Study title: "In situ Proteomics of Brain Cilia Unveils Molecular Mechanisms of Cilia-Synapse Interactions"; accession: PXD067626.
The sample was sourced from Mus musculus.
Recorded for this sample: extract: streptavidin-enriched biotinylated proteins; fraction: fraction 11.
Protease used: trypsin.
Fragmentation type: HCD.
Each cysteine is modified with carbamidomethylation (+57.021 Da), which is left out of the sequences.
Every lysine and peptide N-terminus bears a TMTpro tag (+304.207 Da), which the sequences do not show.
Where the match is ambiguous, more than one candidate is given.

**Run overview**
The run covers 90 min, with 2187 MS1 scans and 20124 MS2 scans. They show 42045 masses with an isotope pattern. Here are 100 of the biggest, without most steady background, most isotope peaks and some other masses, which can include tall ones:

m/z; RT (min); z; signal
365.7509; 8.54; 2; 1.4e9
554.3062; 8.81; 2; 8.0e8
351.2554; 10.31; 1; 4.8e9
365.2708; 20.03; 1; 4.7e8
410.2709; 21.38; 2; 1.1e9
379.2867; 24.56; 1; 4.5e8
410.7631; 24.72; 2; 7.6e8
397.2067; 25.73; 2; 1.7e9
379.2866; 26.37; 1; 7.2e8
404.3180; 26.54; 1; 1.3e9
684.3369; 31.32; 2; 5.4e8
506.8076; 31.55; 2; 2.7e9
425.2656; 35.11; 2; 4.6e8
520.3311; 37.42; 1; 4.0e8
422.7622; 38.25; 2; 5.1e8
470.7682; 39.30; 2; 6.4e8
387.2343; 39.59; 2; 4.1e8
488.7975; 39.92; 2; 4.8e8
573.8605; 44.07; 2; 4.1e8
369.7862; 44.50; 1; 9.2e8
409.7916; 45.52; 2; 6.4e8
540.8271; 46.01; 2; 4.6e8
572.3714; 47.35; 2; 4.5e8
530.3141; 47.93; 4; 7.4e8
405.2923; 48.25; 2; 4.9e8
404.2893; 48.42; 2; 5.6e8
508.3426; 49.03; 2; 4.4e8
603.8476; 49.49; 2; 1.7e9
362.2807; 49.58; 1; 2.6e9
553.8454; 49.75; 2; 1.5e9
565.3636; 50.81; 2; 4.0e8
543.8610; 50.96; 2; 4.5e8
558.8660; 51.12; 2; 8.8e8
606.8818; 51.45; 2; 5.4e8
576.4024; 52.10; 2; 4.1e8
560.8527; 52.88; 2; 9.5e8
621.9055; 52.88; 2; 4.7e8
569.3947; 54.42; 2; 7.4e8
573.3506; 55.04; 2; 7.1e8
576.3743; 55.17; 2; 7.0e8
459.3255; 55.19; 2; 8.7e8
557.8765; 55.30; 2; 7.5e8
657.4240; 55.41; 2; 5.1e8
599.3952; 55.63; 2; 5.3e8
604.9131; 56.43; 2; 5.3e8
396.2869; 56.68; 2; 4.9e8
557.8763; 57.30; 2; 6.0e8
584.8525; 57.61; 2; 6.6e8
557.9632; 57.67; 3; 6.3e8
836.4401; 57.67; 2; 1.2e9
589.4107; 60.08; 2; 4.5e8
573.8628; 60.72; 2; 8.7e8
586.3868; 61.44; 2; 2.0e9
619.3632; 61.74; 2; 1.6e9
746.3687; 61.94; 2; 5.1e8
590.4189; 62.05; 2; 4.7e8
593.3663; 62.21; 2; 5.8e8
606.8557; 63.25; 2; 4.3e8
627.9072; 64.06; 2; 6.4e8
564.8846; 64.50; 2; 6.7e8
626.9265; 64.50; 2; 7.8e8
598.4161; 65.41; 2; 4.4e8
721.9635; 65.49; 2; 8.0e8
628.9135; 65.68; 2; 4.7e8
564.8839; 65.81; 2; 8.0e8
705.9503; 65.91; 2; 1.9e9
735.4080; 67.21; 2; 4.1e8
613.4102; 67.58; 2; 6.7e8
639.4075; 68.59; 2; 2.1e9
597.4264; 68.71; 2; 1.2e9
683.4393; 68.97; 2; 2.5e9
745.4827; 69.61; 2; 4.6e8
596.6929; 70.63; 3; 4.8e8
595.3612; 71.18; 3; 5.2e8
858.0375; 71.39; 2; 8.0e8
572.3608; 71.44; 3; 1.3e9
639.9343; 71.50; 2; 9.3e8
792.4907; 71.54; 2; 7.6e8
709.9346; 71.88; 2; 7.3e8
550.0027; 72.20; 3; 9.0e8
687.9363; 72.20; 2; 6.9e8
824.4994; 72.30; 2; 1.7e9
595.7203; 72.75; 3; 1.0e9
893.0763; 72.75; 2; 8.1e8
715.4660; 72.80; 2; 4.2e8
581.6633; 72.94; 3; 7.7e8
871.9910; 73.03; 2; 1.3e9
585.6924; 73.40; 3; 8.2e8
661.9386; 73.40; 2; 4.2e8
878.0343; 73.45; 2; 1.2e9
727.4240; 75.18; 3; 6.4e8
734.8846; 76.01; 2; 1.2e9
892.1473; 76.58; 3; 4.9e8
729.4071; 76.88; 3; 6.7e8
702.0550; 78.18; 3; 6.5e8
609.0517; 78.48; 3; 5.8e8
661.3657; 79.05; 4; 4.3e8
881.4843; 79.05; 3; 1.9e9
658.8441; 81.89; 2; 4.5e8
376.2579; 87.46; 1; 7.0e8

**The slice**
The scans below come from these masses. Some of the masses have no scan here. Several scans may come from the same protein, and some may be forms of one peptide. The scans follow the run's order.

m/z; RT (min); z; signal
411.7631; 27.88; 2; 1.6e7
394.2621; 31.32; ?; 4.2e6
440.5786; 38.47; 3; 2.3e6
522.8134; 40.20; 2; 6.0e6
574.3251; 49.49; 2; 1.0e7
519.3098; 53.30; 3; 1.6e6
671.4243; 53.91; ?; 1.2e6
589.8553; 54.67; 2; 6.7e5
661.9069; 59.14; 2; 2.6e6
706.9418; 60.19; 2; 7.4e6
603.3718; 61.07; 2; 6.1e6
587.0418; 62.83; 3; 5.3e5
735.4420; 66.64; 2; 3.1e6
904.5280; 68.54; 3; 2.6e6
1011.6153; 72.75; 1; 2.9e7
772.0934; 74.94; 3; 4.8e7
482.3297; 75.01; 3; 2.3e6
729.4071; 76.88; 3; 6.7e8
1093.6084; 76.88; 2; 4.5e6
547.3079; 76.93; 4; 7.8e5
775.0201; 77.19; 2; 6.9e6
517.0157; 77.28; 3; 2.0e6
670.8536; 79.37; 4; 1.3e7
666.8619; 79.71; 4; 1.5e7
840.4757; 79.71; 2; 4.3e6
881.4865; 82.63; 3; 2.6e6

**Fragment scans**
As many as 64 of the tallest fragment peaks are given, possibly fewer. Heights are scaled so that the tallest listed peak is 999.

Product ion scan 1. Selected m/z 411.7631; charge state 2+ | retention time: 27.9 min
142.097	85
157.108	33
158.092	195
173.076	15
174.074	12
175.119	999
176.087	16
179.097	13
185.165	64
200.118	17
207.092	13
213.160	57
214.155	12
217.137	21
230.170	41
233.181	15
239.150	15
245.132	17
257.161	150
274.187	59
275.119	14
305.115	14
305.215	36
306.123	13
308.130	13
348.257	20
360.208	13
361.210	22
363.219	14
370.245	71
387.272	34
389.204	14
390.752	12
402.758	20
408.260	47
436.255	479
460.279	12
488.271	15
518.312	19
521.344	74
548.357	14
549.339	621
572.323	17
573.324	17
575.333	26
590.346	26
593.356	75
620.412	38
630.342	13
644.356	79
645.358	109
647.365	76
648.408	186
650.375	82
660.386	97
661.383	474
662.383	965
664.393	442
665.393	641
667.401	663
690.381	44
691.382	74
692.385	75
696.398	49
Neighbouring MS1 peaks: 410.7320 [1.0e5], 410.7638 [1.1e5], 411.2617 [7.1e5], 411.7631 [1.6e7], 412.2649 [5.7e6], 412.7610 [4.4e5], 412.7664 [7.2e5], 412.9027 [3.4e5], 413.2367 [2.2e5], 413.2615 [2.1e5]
Peptide call: no confident match

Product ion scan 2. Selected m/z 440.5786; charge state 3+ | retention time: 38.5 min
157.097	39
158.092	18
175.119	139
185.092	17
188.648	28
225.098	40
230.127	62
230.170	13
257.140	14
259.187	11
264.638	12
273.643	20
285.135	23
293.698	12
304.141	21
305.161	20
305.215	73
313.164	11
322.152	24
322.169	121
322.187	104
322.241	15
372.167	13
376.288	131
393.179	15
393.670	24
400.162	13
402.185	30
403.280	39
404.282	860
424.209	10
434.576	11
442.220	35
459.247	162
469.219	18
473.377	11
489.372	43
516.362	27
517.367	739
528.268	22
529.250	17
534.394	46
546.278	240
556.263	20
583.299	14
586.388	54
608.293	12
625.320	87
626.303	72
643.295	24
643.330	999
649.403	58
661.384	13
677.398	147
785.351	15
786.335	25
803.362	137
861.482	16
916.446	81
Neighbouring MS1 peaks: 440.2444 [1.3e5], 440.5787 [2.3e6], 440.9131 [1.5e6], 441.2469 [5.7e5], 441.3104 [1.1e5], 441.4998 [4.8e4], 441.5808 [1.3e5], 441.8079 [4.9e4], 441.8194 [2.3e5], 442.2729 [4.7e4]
Peptide call: VLCPSHFR
Chance of being right: 0.99
Not ruled out: n/a
Source protein: Actin-related protein 10 (Actr10, Q9QZB7)
Fragment matches:
mz,ion
175.119,y1+
322.187,y2+
459.247,y3+
230.127,y3++
546.278,y4+
273.643,y4++
643.330,y5+
322.169,y5++
803.362,y6+
402.185,y6++
916.446,y7+
404.282,b1+
517.367,b2+
677.398,b3+
861.482,b5+
158.092,y1-NH3+
305.161,y2-NH3+
442.220,y3-NH3+
528.268,y4-H2O+
529.250,y4-NH3+
264.638,y4-H2O++
625.320,y5-H2O+
626.303,y5-NH3+
313.164,y5-H2O++
785.351,y6-H2O+
786.335,y6-NH3+
393.179,y6-H2O++
393.670,y6-NH3++
376.288,a1+
489.372,a2+
649.403,a3+
434.576,parent-H2O+++
157.097,internal PS-CO
185.092,internal PS
225.098,internal SH
257.140,internal HF-CO
285.135,internal HF
304.141,internal PSH-H2O
322.152,internal PSH
372.167,internal SHF
469.219,internal PSHF
305.215,tag ion

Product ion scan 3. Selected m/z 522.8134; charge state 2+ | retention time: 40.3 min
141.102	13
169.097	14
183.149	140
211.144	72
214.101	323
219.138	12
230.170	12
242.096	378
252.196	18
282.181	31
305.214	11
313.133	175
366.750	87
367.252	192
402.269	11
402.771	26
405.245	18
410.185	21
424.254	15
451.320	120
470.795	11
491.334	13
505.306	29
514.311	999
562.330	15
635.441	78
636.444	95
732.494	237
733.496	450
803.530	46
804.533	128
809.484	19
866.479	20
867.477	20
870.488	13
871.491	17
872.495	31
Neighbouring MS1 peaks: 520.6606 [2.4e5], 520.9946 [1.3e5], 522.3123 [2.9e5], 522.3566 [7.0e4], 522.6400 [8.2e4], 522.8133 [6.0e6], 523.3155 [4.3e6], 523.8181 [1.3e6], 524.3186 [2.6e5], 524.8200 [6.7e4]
Peptide call: not identified

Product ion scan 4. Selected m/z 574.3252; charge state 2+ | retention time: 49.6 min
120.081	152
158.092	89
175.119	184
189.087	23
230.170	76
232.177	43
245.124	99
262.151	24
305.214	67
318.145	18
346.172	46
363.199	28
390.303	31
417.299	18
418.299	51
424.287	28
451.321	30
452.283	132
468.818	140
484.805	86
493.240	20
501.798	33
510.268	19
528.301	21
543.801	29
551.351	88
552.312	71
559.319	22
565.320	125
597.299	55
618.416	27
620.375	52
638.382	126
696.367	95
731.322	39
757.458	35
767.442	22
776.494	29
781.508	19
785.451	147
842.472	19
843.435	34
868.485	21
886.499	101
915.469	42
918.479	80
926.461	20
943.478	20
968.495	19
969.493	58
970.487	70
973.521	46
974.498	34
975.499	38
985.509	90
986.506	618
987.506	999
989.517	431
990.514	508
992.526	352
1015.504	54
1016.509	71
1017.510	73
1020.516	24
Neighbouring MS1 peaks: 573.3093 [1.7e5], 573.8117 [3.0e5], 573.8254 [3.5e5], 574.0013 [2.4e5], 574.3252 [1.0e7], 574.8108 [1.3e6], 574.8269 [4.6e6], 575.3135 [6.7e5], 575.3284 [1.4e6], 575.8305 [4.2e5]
Peptide call: FVSFTSR
Chance of being right: 0.99
Not ruled out: n/a
Source protein: Ephexin-1 (Ngef, Q8CHT1)
Fragment matches:
mz,ion
175.119,y1+
262.151,y2+
363.199,y3+
510.268,y4+
597.299,y5+
696.367,y6+
452.283,b1+
551.351,b2+
638.382,b3+
785.451,b4+
886.499,b5+
158.092,y1-NH3+
245.124,y2-NH3+
346.172,y3-NH3+
493.240,y4-NH3+
620.375,b3-H2O+
767.442,b4-H2O+
868.485,b5-H2O+
424.287,a1+
757.458,a4+
565.320,parent-H2O++
120.081,Imm-F
305.214,tag ion

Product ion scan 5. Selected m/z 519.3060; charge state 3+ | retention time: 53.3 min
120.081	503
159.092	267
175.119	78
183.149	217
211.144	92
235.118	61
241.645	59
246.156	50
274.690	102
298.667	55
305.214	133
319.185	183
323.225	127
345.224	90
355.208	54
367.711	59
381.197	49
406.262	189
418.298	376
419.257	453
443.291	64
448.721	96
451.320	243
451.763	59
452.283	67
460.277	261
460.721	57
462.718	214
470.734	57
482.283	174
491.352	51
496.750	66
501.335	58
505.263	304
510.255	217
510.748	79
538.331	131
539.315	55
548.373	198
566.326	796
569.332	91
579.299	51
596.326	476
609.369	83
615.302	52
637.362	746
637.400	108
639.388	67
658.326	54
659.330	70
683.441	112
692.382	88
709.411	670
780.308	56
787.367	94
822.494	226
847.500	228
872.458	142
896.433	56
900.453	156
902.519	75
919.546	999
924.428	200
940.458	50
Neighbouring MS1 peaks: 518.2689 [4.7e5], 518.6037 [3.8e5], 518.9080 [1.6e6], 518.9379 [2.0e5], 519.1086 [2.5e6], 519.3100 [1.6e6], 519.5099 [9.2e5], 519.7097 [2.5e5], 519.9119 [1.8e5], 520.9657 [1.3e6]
Peptide call: NFAPIINHVAR
Chance of being right: 0.99
Not ruled out: n/a
Source protein: Copine-1 (Cpne1, Q8C166)
Fragment matches:
mz,ion
175.119,y1+
246.156,y2+
345.224,y3+
482.283,y4+
241.645,y4++
596.326,y5+
298.667,y5++
709.411,y6+
355.208,y6++
822.494,y7+
919.546,y8+
460.277,y8++
569.332,y10++
419.257,b1+
566.326,b2+
637.362,b3+
847.500,b5+
579.299,y5-NH3+
692.382,y6-NH3+
902.519,y8-NH3+
451.763,y8-NH3++
538.331,a2+
609.369,a3+
183.149,internal PI-CO
211.144,internal PI
120.081,Imm-F
305.214,tag ion

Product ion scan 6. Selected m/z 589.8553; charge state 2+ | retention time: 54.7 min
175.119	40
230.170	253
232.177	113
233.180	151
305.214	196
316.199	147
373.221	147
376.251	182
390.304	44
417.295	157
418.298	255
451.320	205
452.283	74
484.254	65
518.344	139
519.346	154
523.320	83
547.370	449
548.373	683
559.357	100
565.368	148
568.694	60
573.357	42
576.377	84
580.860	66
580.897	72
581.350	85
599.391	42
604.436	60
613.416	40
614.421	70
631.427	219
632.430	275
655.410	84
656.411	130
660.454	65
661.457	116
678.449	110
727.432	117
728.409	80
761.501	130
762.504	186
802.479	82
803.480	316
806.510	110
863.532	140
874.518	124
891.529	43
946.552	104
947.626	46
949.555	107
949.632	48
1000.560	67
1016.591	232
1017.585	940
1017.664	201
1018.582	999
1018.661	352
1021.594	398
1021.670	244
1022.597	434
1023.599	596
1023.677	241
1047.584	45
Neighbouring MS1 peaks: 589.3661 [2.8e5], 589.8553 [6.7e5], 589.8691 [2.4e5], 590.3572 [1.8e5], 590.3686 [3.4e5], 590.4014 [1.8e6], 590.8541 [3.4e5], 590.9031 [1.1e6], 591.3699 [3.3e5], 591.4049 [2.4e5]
Peptide call: not identified

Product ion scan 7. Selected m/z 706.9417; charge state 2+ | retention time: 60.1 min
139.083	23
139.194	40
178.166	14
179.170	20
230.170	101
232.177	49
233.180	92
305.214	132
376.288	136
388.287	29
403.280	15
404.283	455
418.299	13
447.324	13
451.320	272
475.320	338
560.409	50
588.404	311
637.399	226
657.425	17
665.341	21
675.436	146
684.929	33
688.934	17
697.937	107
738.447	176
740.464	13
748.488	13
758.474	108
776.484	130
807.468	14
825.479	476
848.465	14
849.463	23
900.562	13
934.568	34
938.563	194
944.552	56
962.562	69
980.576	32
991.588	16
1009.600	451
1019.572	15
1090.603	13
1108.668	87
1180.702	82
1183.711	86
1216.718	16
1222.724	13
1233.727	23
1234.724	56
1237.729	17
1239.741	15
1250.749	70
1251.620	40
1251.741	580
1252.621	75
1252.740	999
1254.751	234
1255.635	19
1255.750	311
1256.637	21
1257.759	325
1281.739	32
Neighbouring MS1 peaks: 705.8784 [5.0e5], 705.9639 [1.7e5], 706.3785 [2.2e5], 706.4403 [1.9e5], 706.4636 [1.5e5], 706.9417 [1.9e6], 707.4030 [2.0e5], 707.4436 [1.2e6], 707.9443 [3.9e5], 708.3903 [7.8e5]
Peptide call: LGLSTWK
Chance of being right: 0.50
Not ruled out: n/a
Fragment matches:
mz,ion
451.320,y1+
637.399,y2+
738.447,y3+
825.479,y4+
938.563,y5+
418.299,b1+
475.320,b2+
588.404,b3+
675.436,b4+
776.484,b5+
962.562,b6+
807.468,y4-H2O+
657.425,b4-H2O+
758.474,b5-H2O+
944.552,b6-H2O+
447.324,a2+
560.409,a3+
748.488,a5+
934.568,a6+
697.937,parent-H2O++
305.214,tag ion

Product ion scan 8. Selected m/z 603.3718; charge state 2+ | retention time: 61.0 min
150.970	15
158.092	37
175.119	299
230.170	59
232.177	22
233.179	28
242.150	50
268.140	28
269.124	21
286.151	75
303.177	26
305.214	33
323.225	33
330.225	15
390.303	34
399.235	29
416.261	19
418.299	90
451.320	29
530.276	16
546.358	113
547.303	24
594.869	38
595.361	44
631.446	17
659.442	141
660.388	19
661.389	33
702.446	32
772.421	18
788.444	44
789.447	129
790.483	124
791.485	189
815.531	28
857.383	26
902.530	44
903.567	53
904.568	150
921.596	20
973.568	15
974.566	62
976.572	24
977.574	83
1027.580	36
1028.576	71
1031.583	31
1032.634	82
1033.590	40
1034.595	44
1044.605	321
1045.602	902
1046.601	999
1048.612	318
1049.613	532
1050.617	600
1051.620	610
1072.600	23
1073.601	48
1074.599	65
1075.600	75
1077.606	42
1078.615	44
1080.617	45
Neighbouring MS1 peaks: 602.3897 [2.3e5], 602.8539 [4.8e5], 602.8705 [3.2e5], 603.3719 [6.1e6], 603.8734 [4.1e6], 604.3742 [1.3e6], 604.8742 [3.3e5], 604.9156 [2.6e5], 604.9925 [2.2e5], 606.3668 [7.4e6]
Peptide call: LQIMLQR
Chance of being right: 0.99
Not ruled out: n/a
Source protein: Phosphofurin acidic cluster sorting protein 1 (Pacs1, Q8K212) (or a close relative)
Fragment matches:
mz,ion
175.119,y1+
303.177,y2+
416.261,y3+
547.303,y4+
660.388,y5+
788.444,y6+
418.299,b1+
546.358,b2+
659.442,b3+
790.483,b4+
903.567,b5+
158.092,y1-NH3+
286.151,y2-NH3+
399.235,y3-NH3+
530.276,y4-NH3+
390.303,a1+
631.446,a3+
305.214,tag ion

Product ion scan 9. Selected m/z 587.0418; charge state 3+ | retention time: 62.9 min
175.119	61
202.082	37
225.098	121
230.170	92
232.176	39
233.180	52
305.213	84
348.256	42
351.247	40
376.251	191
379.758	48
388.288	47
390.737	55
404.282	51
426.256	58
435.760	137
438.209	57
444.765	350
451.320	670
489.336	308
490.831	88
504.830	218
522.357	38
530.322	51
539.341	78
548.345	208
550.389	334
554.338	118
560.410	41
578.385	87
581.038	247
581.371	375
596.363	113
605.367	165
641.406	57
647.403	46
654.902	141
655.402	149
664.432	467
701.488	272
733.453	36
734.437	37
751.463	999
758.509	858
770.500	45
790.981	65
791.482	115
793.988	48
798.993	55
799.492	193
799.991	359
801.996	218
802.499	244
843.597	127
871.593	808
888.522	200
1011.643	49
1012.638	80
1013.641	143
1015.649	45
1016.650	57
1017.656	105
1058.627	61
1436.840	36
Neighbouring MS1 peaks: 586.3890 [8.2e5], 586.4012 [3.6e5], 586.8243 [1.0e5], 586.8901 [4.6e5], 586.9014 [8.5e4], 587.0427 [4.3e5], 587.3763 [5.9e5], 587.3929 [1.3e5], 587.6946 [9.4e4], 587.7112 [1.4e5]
Peptide call: ALVLGLHSNVK
Chance of being right: 0.99
Not ruled out: n/a
Source protein: Phosphofurin acidic cluster sorting protein 1 (Pacs1, Q8K212)
Fragment matches:
mz,ion
451.320,y1+
550.389,y2+
664.432,y3+
751.463,y4+
888.522,y5+
444.765,y5++
1058.627,y7+
376.251,b1+
489.336,b2+
701.488,b4+
758.509,b5+
871.593,b6+
504.830,b7++
548.345,b8++
605.367,b9++
654.902,b10++
647.403,y3-NH3+
733.453,y4-H2O+
734.437,y4-NH3+
435.760,y5-H2O++
539.341,b8-H2O++
596.363,b9-H2O++
348.256,a1+
560.410,a3+
843.597,a6+
581.038,parent-H2O+++
581.371,parent-NH3+++
202.082,internal SN
225.098,internal HS
438.209,internal HSNV
305.213,tag ion
655.402,b10++ 13C

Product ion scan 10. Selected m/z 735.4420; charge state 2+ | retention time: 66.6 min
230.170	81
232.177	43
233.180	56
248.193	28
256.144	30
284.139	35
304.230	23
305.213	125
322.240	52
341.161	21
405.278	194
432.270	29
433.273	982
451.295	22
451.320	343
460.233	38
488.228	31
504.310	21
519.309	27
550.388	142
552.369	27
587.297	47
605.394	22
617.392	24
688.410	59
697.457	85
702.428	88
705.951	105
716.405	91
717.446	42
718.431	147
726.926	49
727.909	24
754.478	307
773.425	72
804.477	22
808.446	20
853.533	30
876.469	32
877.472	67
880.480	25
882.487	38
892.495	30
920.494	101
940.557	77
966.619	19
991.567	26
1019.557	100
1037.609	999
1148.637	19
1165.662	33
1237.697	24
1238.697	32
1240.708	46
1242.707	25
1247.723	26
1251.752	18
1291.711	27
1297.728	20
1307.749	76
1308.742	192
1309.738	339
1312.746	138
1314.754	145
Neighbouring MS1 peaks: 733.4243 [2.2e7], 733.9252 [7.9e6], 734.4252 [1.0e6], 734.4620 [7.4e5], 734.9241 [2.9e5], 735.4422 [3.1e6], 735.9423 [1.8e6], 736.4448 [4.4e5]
Peptide call: QPWGFVK
Chance of being right: 0.99
Not ruled out: n/a
Source protein: Protein Aster-B (Gramd1b, Q80TI0)
Fragment matches:
mz,ion
451.320,y1+
550.388,y2+
697.457,y3+
754.478,y4+
940.557,y5+
1037.609,y6+
519.309,y6++
433.273,b1+
716.405,b3+
773.425,b4+
920.494,b5+
1019.557,b6+
405.278,a1+
688.410,a3+
892.495,a5+
991.567,a6+
726.926,parent-NH3++
256.144,internal PW-CO
284.139,internal PW
341.161,internal PWG
488.228,internal PWGF
587.297,internal PWGFV
305.213,tag ion

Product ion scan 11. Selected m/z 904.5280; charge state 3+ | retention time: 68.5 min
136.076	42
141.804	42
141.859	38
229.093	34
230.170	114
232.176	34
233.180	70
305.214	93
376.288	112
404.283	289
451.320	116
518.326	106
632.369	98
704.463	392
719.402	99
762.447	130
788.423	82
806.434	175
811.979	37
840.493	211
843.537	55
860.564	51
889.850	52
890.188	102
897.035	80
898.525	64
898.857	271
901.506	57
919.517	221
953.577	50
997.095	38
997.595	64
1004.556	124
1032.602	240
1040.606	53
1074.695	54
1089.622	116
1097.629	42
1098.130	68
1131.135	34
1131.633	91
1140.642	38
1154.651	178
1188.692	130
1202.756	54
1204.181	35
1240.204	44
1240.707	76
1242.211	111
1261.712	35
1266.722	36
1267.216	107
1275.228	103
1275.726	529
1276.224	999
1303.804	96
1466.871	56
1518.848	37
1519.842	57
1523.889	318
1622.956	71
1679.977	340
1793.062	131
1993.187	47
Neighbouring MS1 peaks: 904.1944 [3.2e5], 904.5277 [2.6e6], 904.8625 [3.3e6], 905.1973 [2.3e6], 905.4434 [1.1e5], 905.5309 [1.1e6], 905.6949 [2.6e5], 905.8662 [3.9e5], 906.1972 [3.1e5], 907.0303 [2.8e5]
Peptide call: VNNSSLIGVGYTQTLRPGVK
Chance of being right: 0.99
Not ruled out: n/a
Source protein: Non-selective voltage-gated ion channel VDAC2 (Vdac2, Q60930)
Fragment matches:
mz,ion
451.320,y1+
704.463,y4+
860.564,y5+
1074.695,y7+
1202.756,y8+
1303.804,y9+
1466.871,y10+
1523.889,y11+
762.447,y11++
1622.956,y12+
811.979,y12++
1679.977,y13+
840.493,y13++
1793.062,y14+
897.035,y14++
953.577,y15++
1993.187,y16+
997.095,y16++
1040.606,y17++
1097.629,y18++
1154.651,y19++
404.283,b1+
518.326,b2+
632.369,b3+
719.402,b4+
806.434,b5+
919.517,b6+
1032.602,b7+
1089.622,b8+
1188.692,b9+
1004.556,b16++
1131.135,b19++
843.537,y5-NH3+
788.423,b5-H2O+
901.506,b6-H2O+
376.288,a1+
898.525,parent-H2O+++
898.857,parent-NH3+++
229.093,internal NN
136.076,Imm-Y
305.214,tag ion
997.595,y16++ 13C
1098.130,y18++ 13C

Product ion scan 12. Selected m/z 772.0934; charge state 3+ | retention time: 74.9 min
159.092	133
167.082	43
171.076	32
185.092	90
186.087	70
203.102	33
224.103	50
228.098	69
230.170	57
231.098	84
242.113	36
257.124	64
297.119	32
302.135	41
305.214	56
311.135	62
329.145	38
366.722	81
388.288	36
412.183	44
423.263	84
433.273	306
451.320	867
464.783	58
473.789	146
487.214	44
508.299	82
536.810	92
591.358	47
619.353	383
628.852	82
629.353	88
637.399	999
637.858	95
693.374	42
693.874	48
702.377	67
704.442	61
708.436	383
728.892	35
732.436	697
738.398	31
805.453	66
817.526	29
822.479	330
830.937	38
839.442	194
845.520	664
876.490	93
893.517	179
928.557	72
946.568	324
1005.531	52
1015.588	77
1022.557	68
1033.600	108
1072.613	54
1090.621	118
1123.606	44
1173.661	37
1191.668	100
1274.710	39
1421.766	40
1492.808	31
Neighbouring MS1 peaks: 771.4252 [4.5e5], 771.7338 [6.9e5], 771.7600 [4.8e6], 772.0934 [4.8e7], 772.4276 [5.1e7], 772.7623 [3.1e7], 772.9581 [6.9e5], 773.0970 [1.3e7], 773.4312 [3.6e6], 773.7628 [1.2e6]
Peptide call: QWLLTSGTTEANAWK
Chance of being right: 0.99
Not ruled out: n/a
Source protein: Streptavidin (P22629, Streptomyces avidinii), a common contaminant
Fragment matches:
mz,ion
451.320,y1+
637.399,y2+
708.436,y3+
822.479,y4+
893.517,y5+
1022.557,y6+
1123.606,y7+
433.273,b1+
619.353,b2+
732.436,b3+
845.520,b4+
946.568,b5+
1033.600,b6+
1090.621,b7+
1191.668,b8+
1421.766,b10+
1492.808,b11+
805.453,y4-NH3+
876.490,y5-NH3+
1005.531,y6-NH3+
928.557,b5-H2O+
1015.588,b6-H2O+
1072.613,b7-H2O+
1173.661,b8-H2O+
1274.710,b9-H2O+
591.358,a2+
704.442,a3+
817.526,a4+
185.092,internal TT-H2O
186.087,internal AN
203.102,internal TT
231.098,internal TE
257.124,internal ANA
302.135,internal TEA
159.092,Imm-W
305.214,tag ion

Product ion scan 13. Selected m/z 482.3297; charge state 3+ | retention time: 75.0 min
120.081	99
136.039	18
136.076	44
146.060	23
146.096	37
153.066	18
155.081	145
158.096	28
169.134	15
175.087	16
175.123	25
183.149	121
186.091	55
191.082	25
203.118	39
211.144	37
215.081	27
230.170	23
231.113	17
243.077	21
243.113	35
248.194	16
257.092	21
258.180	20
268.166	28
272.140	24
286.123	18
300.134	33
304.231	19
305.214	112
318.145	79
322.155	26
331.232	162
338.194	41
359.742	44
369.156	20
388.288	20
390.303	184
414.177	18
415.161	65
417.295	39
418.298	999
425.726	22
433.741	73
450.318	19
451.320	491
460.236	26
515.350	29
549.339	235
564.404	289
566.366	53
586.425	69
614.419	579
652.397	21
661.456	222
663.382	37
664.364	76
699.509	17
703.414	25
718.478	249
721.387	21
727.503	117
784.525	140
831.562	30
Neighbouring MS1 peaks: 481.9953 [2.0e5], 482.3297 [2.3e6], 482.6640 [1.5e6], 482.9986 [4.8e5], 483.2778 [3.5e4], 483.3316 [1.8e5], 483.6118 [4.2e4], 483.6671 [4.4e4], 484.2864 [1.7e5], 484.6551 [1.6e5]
Peptide call: IPVIGPLK
Chance of being right: 0.99
Not ruled out: n/a
Source protein: Lysosomal phospholipase A and acyltransferase (Pla2g15, Q8VEB4)
Fragment matches:
mz,ion
451.320,y1+
564.404,y2+
661.456,y3+
331.232,y3++
718.478,y4+
359.742,y4++
831.562,y5+
418.298,b1+
515.350,b2+
614.419,b3+
727.503,b4+
784.525,b5+
390.303,a1+
586.425,a3+
699.509,a4+
155.081,internal GP
183.149,internal PL-CO
211.144,internal PL
268.166,internal IGP
305.214,tag ion

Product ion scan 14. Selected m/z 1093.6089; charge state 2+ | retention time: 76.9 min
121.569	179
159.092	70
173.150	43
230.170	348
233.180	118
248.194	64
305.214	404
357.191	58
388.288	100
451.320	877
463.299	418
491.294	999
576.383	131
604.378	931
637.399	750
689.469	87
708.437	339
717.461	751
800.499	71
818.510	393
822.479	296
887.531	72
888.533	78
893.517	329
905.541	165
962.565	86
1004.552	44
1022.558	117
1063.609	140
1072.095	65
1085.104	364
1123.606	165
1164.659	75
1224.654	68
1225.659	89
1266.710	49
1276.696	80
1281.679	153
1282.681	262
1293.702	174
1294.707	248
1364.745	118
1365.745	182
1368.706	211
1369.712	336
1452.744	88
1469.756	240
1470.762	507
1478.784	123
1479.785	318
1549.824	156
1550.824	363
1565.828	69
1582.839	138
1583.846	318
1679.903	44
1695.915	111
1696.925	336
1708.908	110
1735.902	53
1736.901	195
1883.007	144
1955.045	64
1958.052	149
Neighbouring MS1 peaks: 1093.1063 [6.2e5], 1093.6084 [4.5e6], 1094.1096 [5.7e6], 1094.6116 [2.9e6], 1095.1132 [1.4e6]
Relative to scan 12, the neutral mass is about 128.06 Da lighter. Recurring here: that scan's y1+, y2+, y3+, y4+, y5+, y6+ and y7+. Moved by the same mass: scan 12's b2+ to 491.294 (b1+ here), b3+ to 604.378 (b2+ here), b4+ to 717.461 (b3+ here), b5+ to 818.510 (b4+ here), b6+ to 905.541 (b5+ here).
Peptide call: WLLTSGTTEANAWK
Chance of being right: 0.99
Not ruled out: n/a
Source protein: Streptavidin (P22629, Streptomyces avidinii), a common contaminant
Fragment matches:
mz,ion
451.320,y1+
637.399,y2+
708.437,y3+
822.479,y4+
893.517,y5+
1022.558,y6+
1123.606,y7+
1224.654,y8+
1281.679,y9+
1368.706,y10+
1469.756,y11+
1582.839,y12+
1695.915,y13+
491.294,b1+
604.378,b2+
717.461,b3+
818.510,b4+
905.541,b5+
962.565,b6+
1063.609,b7+
1164.659,b8+
1293.702,b9+
1364.745,b10+
1478.784,b11+
1549.824,b12+
1735.902,b13+
1004.552,y6-H2O+
800.499,b4-H2O+
887.531,b5-H2O+
463.299,a1+
576.383,a2+
689.469,a3+
1085.104,parent-NH3++
159.092,Imm-W
305.214,tag ion
888.533,b5-H2O+ 13C
1225.659,y8+ 13C
1294.707,b9+ 13C
1365.745,b10+ 13C
1369.712,y10+ 13C

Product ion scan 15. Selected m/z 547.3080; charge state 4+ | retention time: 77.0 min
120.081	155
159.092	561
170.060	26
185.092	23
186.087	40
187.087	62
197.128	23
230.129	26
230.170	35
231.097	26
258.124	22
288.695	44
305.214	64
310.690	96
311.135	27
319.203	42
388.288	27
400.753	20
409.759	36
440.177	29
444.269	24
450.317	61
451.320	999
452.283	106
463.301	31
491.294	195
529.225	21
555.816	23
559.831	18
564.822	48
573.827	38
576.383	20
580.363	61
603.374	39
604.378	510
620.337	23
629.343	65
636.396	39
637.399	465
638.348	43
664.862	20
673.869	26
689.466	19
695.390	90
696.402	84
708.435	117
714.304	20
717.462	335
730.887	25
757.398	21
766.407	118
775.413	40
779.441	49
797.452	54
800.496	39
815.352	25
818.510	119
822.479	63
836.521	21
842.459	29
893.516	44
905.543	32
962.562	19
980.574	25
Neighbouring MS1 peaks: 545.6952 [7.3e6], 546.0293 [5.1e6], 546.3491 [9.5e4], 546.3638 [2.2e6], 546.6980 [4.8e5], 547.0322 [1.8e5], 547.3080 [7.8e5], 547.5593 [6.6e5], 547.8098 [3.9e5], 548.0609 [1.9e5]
Same neutral mass as scan 14, in a different charge state and at about the same time. Shared peaks include scan 14's b4+, b5+, b6+, y1+, y2+, y3+, y4+ and y5+.
Peptide call: WLLTSGTTEANAWK
Chance of being right: 0.99
Not ruled out: n/a
Source protein: Streptavidin (P22629, Streptomyces avidinii), a common contaminant
Fragment matches:
mz,ion
451.320,y1+
637.399,y2+
319.203,y2++
708.435,y3+
822.479,y4+
893.516,y5+
491.294,b1+
604.378,b2+
717.462,b3+
818.510,b4+
905.543,b5+
962.562,b6+
310.690,y2-NH3++
800.496,b4-H2O+
463.301,a1+
576.383,a2+
689.466,a3+
186.087,internal AN
230.129,internal AW-CO
231.097,internal TE
258.124,internal AW
159.092,Imm-W
305.214,tag ion

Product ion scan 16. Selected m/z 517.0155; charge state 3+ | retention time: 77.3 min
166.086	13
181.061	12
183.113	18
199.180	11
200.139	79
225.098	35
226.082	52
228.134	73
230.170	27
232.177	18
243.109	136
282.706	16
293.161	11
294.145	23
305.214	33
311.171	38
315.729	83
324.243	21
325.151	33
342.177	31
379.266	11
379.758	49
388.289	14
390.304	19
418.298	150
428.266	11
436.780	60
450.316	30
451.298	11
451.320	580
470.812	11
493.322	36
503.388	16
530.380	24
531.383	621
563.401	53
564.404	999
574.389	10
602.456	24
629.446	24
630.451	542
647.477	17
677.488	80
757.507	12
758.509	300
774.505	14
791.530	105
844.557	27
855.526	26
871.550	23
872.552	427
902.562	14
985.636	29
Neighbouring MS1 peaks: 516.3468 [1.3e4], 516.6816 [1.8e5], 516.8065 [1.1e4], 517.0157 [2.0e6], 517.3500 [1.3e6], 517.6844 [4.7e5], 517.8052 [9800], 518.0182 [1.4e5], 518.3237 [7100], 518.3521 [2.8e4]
Peptide call: LLVQNILK
Chance of being right: 0.99
Not ruled out: n/a
Source protein: Ephexin-1 (Ngef, Q8CHT1)
Fragment matches:
mz,ion
451.320,y1+
564.404,y2+
282.706,y2++
677.488,y3+
791.530,y4+
418.298,b1+
531.383,b2+
630.451,b3+
758.509,b4+
872.552,b5+
985.636,b6+
774.505,y4-NH3+
902.562,y5-NH3+
855.526,b5-NH3+
390.304,a1+
503.388,a2+
602.456,a3+
844.557,a5+
200.139,internal VQ-CO
228.134,internal VQ
243.109,internal QN
342.177,internal VQN
305.214,tag ion

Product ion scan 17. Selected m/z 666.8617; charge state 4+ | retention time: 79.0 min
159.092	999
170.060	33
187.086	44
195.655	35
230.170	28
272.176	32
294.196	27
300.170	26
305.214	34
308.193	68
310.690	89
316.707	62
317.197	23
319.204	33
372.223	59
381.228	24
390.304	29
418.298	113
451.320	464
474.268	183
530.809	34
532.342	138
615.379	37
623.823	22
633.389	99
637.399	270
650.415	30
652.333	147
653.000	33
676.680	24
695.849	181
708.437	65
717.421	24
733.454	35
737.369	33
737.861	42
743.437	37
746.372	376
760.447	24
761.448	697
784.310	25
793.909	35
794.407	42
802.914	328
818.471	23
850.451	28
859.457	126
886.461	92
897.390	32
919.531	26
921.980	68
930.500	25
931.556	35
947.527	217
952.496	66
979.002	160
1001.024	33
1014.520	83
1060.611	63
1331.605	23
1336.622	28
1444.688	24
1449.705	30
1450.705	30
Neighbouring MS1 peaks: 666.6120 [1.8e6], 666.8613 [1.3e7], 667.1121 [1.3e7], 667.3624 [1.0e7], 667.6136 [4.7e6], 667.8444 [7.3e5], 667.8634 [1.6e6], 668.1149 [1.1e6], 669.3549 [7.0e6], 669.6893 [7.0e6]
Against scan 12, this peptide measures about 350.16 Da heavier. Shared peaks include that scan's y1+, y2+ and y3+.
Peptide call: INTQWLLTSGTTEANAWK, carrying a sodium ion in place of a proton (+21.982 Da) at an undetermined site
Chance of being right: 0.90
Not ruled out: n/a
Source protein: Streptavidin (P22629, Streptomyces avidinii), a common contaminant
Fragment matches:
mz,ion
451.320,y1+
637.399,y2+
319.204,y2++
708.437,y3+
623.823,y8++
652.333,y9++
695.849,y10++
746.372,y11++
802.914,y12++
859.457,y13++
952.496,y14++
418.298,b1+
532.342,b2+
633.389,b3+
761.448,b4+
947.527,b5+
1060.611,b6+
310.690,y2-NH3++
737.369,y11-H2O++
737.861,y11-NH3++
793.909,y12-H2O++
794.407,y12-NH3++
850.451,y13-H2O++
615.379,b3-H2O+
743.437,b4-H2O+
930.500,b5-NH3+
390.304,a1+
733.454,a4+
919.531,a5+
272.176,internal WL-CO
300.170,internal WL
159.092,Imm-W
305.214,tag ion

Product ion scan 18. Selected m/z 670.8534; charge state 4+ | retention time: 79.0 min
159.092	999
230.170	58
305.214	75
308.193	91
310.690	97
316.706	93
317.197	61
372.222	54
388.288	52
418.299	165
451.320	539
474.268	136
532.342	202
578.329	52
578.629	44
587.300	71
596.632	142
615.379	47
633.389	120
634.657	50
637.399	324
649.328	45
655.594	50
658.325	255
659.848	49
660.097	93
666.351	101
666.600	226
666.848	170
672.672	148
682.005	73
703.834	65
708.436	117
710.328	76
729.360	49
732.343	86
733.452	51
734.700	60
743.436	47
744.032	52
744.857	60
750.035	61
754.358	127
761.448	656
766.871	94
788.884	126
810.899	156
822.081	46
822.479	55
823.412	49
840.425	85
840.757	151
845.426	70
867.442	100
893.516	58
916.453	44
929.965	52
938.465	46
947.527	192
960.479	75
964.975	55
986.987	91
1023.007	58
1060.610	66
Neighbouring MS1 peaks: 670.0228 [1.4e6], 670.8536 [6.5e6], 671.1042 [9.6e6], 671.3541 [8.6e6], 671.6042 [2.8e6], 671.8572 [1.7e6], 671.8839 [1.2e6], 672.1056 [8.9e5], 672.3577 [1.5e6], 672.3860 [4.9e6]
Compared with scan 17, the neutral mass is about 15.97 Da heavier. Recurring here: scan 17's b2+, b3+, b4+, b5+, b6+, y1+, y2+ and y3+. Moved by the same mass, divided by the ion's charge: scan 17's y10++ to 703.834, y11++ to 754.358, y12++ to 810.899, y13++ to 867.442, y14++ to 960.479.
Peptide call: INTQWLLTSGTTEANAWK plus a calcium ion in place of two protons (+37.947 Da), site not determined
Chance of being right: 0.90
Not ruled out: n/a
Source protein: Streptavidin (P22629, Streptomyces avidinii), a common contaminant
Fragment matches:
mz,ion
451.320,y1+
637.399,y2+
708.436,y3+
822.479,y4+
893.516,y5+
703.834,y10++
754.358,y11++
810.899,y12++
867.442,y13++
960.479,y14++
418.299,b1+
532.342,b2+
633.389,b3+
761.448,b4+
947.527,b5+
1060.610,b6+
310.690,y2-NH3++
615.379,b3-H2O+
743.436,b4-H2O+
733.452,a4+
666.351,parent-H2O++++
666.600,parent-NH3++++
159.092,Imm-W
305.214,tag ion
666.848,parent-NH3++++ 13C

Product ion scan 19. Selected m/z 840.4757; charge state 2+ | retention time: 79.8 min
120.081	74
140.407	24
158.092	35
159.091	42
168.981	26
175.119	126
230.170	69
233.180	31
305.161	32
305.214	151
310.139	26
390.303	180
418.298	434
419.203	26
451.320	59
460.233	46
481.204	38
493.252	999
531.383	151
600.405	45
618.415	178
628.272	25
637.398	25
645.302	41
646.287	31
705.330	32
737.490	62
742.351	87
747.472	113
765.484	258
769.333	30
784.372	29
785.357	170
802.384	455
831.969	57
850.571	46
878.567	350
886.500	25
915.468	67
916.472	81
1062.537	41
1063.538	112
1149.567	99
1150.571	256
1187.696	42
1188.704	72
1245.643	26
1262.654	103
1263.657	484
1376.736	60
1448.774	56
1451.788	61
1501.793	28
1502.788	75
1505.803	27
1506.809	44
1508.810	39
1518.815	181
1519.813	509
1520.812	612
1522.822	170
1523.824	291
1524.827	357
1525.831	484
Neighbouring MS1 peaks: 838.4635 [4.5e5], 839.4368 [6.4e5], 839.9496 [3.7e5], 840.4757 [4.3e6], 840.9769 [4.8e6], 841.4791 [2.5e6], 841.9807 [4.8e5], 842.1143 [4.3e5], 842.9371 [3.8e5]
Peptide call: ILSFIPPDGNFR
Chance of being right: 0.99
Not ruled out: n/a
Source protein: AP-3 complex subunit mu-2 (Ap3m2, Q8R2R9)
Fragment matches:
mz,ion
175.119,y1+
493.252,y4+
705.330,y6+
802.384,y7+
915.468,y8+
1062.537,y9+
1149.567,y10+
1262.654,y11+
418.298,b1+
531.383,b2+
618.415,b3+
765.484,b4+
878.567,b5+
1187.696,b8+
158.092,y1-NH3+
305.161,y2-NH3+
419.203,y3-NH3+
784.372,y7-H2O+
785.357,y7-NH3+
600.405,b3-H2O+
747.472,b4-H2O+
390.303,a1+
737.490,a4+
850.571,a5+
831.969,parent-NH3++
310.139,internal PPD
481.204,internal PPDGN
628.272,internal PPDGNF
120.081,Imm-F
305.214,tag ion

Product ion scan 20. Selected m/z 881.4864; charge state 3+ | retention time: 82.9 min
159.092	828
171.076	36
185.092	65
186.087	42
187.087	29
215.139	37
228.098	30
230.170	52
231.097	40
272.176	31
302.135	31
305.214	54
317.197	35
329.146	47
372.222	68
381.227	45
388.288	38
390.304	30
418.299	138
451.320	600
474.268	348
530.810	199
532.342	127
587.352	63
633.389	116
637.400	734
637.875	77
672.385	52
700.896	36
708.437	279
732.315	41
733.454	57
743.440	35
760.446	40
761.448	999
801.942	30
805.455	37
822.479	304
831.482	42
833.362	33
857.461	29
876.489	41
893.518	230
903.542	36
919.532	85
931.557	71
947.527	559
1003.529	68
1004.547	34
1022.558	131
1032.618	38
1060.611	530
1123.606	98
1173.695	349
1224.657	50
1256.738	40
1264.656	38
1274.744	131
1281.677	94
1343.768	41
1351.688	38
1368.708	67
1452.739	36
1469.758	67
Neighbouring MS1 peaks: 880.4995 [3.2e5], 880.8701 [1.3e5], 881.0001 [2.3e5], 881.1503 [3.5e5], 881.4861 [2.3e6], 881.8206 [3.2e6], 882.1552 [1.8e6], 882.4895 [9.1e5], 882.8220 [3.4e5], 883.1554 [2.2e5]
Against scan 17, the neutral mass is about 21.98 Da lighter. Recurring here: that scan's b2+, b3+, b4+, b5+, b6+, y1+, y2+ and y3+.
Peptide call: INTQWLLTSGTTEANAWK
Chance of being right: 0.99
Not ruled out: n/a
Source protein: Streptavidin (P22629, Streptomyces avidinii), a common contaminant
Fragment matches:
mz,ion
451.320,y1+
637.400,y2+
708.437,y3+
822.479,y4+
893.518,y5+
1022.558,y6+
1123.606,y7+
1224.657,y8+
1281.677,y9+
1368.708,y10+
1469.758,y11+
418.299,b1+
532.342,b2+
633.389,b3+
761.448,b4+
947.527,b5+
1060.611,b6+
1173.695,b7+
1274.744,b8+
805.455,y4-NH3+
876.489,y5-NH3+
1004.547,y6-H2O+
1264.656,y9-NH3+
1351.688,y10-NH3+
1452.739,y11-NH3+
743.440,b4-H2O+
1256.738,b8-H2O+
1343.768,b9-H2O+
390.304,a1+
733.454,a4+
919.532,a5+
1032.618,a6+
186.087,internal AN
215.139,internal LT
231.097,internal TE
302.135,internal TEA
159.092,Imm-W
305.214,tag ion

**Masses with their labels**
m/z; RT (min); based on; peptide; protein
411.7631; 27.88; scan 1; unlabelled; -
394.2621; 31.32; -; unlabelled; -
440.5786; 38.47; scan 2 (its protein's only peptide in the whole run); VLCPSHFR; Actr10 (rests on one peptide)
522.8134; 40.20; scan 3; unlabelled; -
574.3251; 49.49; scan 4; FVSFTSR; Ngef
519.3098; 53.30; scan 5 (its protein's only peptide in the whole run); NFAPIINHVAR; Cpne1 (rests on one peptide)
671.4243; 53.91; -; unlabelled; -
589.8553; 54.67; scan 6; unlabelled; -
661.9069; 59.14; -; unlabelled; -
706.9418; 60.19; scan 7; LGLSTWK (only a guess); -
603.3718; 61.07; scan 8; LQIMLQR; Pacs1 (or a close relative)
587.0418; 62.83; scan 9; ALVLGLHSNVK; Pacs1
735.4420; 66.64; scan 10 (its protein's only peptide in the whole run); QPWGFVK; Gramd1b (rests on one peptide)
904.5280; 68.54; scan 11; VNNSSLIGVGYTQTLRPGVK; Vdac2
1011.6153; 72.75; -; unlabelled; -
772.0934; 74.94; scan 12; QWLLTSGTTEANAWK; Streptavidin (P22629) of Streptomyces avidinii, a contaminant
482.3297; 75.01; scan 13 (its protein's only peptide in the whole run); IPVIGPLK; Pla2g15 (rests on one peptide)
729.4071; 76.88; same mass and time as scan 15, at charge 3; WLLTSGTTEANAWK; Streptavidin (P22629) of Streptomyces avidinii, a contaminant
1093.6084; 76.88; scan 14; WLLTSGTTEANAWK; Streptavidin (P22629) of Streptomyces avidinii, a contaminant
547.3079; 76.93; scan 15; WLLTSGTTEANAWK; Streptavidin (P22629) of Streptomyces avidinii, a contaminant
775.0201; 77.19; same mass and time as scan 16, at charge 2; LLVQNILK; Ngef
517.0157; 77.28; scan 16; LLVQNILK; Ngef
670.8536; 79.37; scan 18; INTQWLLTSGTTEANAWK + a calcium ion in place of two protons (+37.947 Da) (site open); Streptavidin (P22629) of Streptomyces avidinii, a contaminant
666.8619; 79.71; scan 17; INTQWLLTSGTTEANAWK, carrying a sodium ion in place of a proton (+21.982 Da) at an undetermined site; Streptavidin (P22629) of Streptomyces avidinii, a contaminant
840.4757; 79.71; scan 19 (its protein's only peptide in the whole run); ILSFIPPDGNFR; Ap3m2 (rests on one peptide)
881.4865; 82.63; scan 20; INTQWLLTSGTTEANAWK; Streptavidin (P22629) of Streptomyces avidinii, a contaminant

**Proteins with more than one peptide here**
- Scans 4 and 16: 2 peptides of Ephexin-1 (Ngef, Q8CHT1). These scans cover residues 421-428 and 604-610 of its 710 residues.
- Scans 8 and 9: 2 peptides of Phosphofurin acidic cluster sorting protein 1 (Pacs1, Q8K212). These scans cover residues 188-194 and 227-237 of its 961 residues. 1 of the peptides could also come from a close relative.
- Scans 12, 14, 15, 17, 18 and 20: 3 peptides of Streptavidin (P22629, Streptomyces avidinii), a common contaminant. These scans cover residues 128-145 of its 183 residues.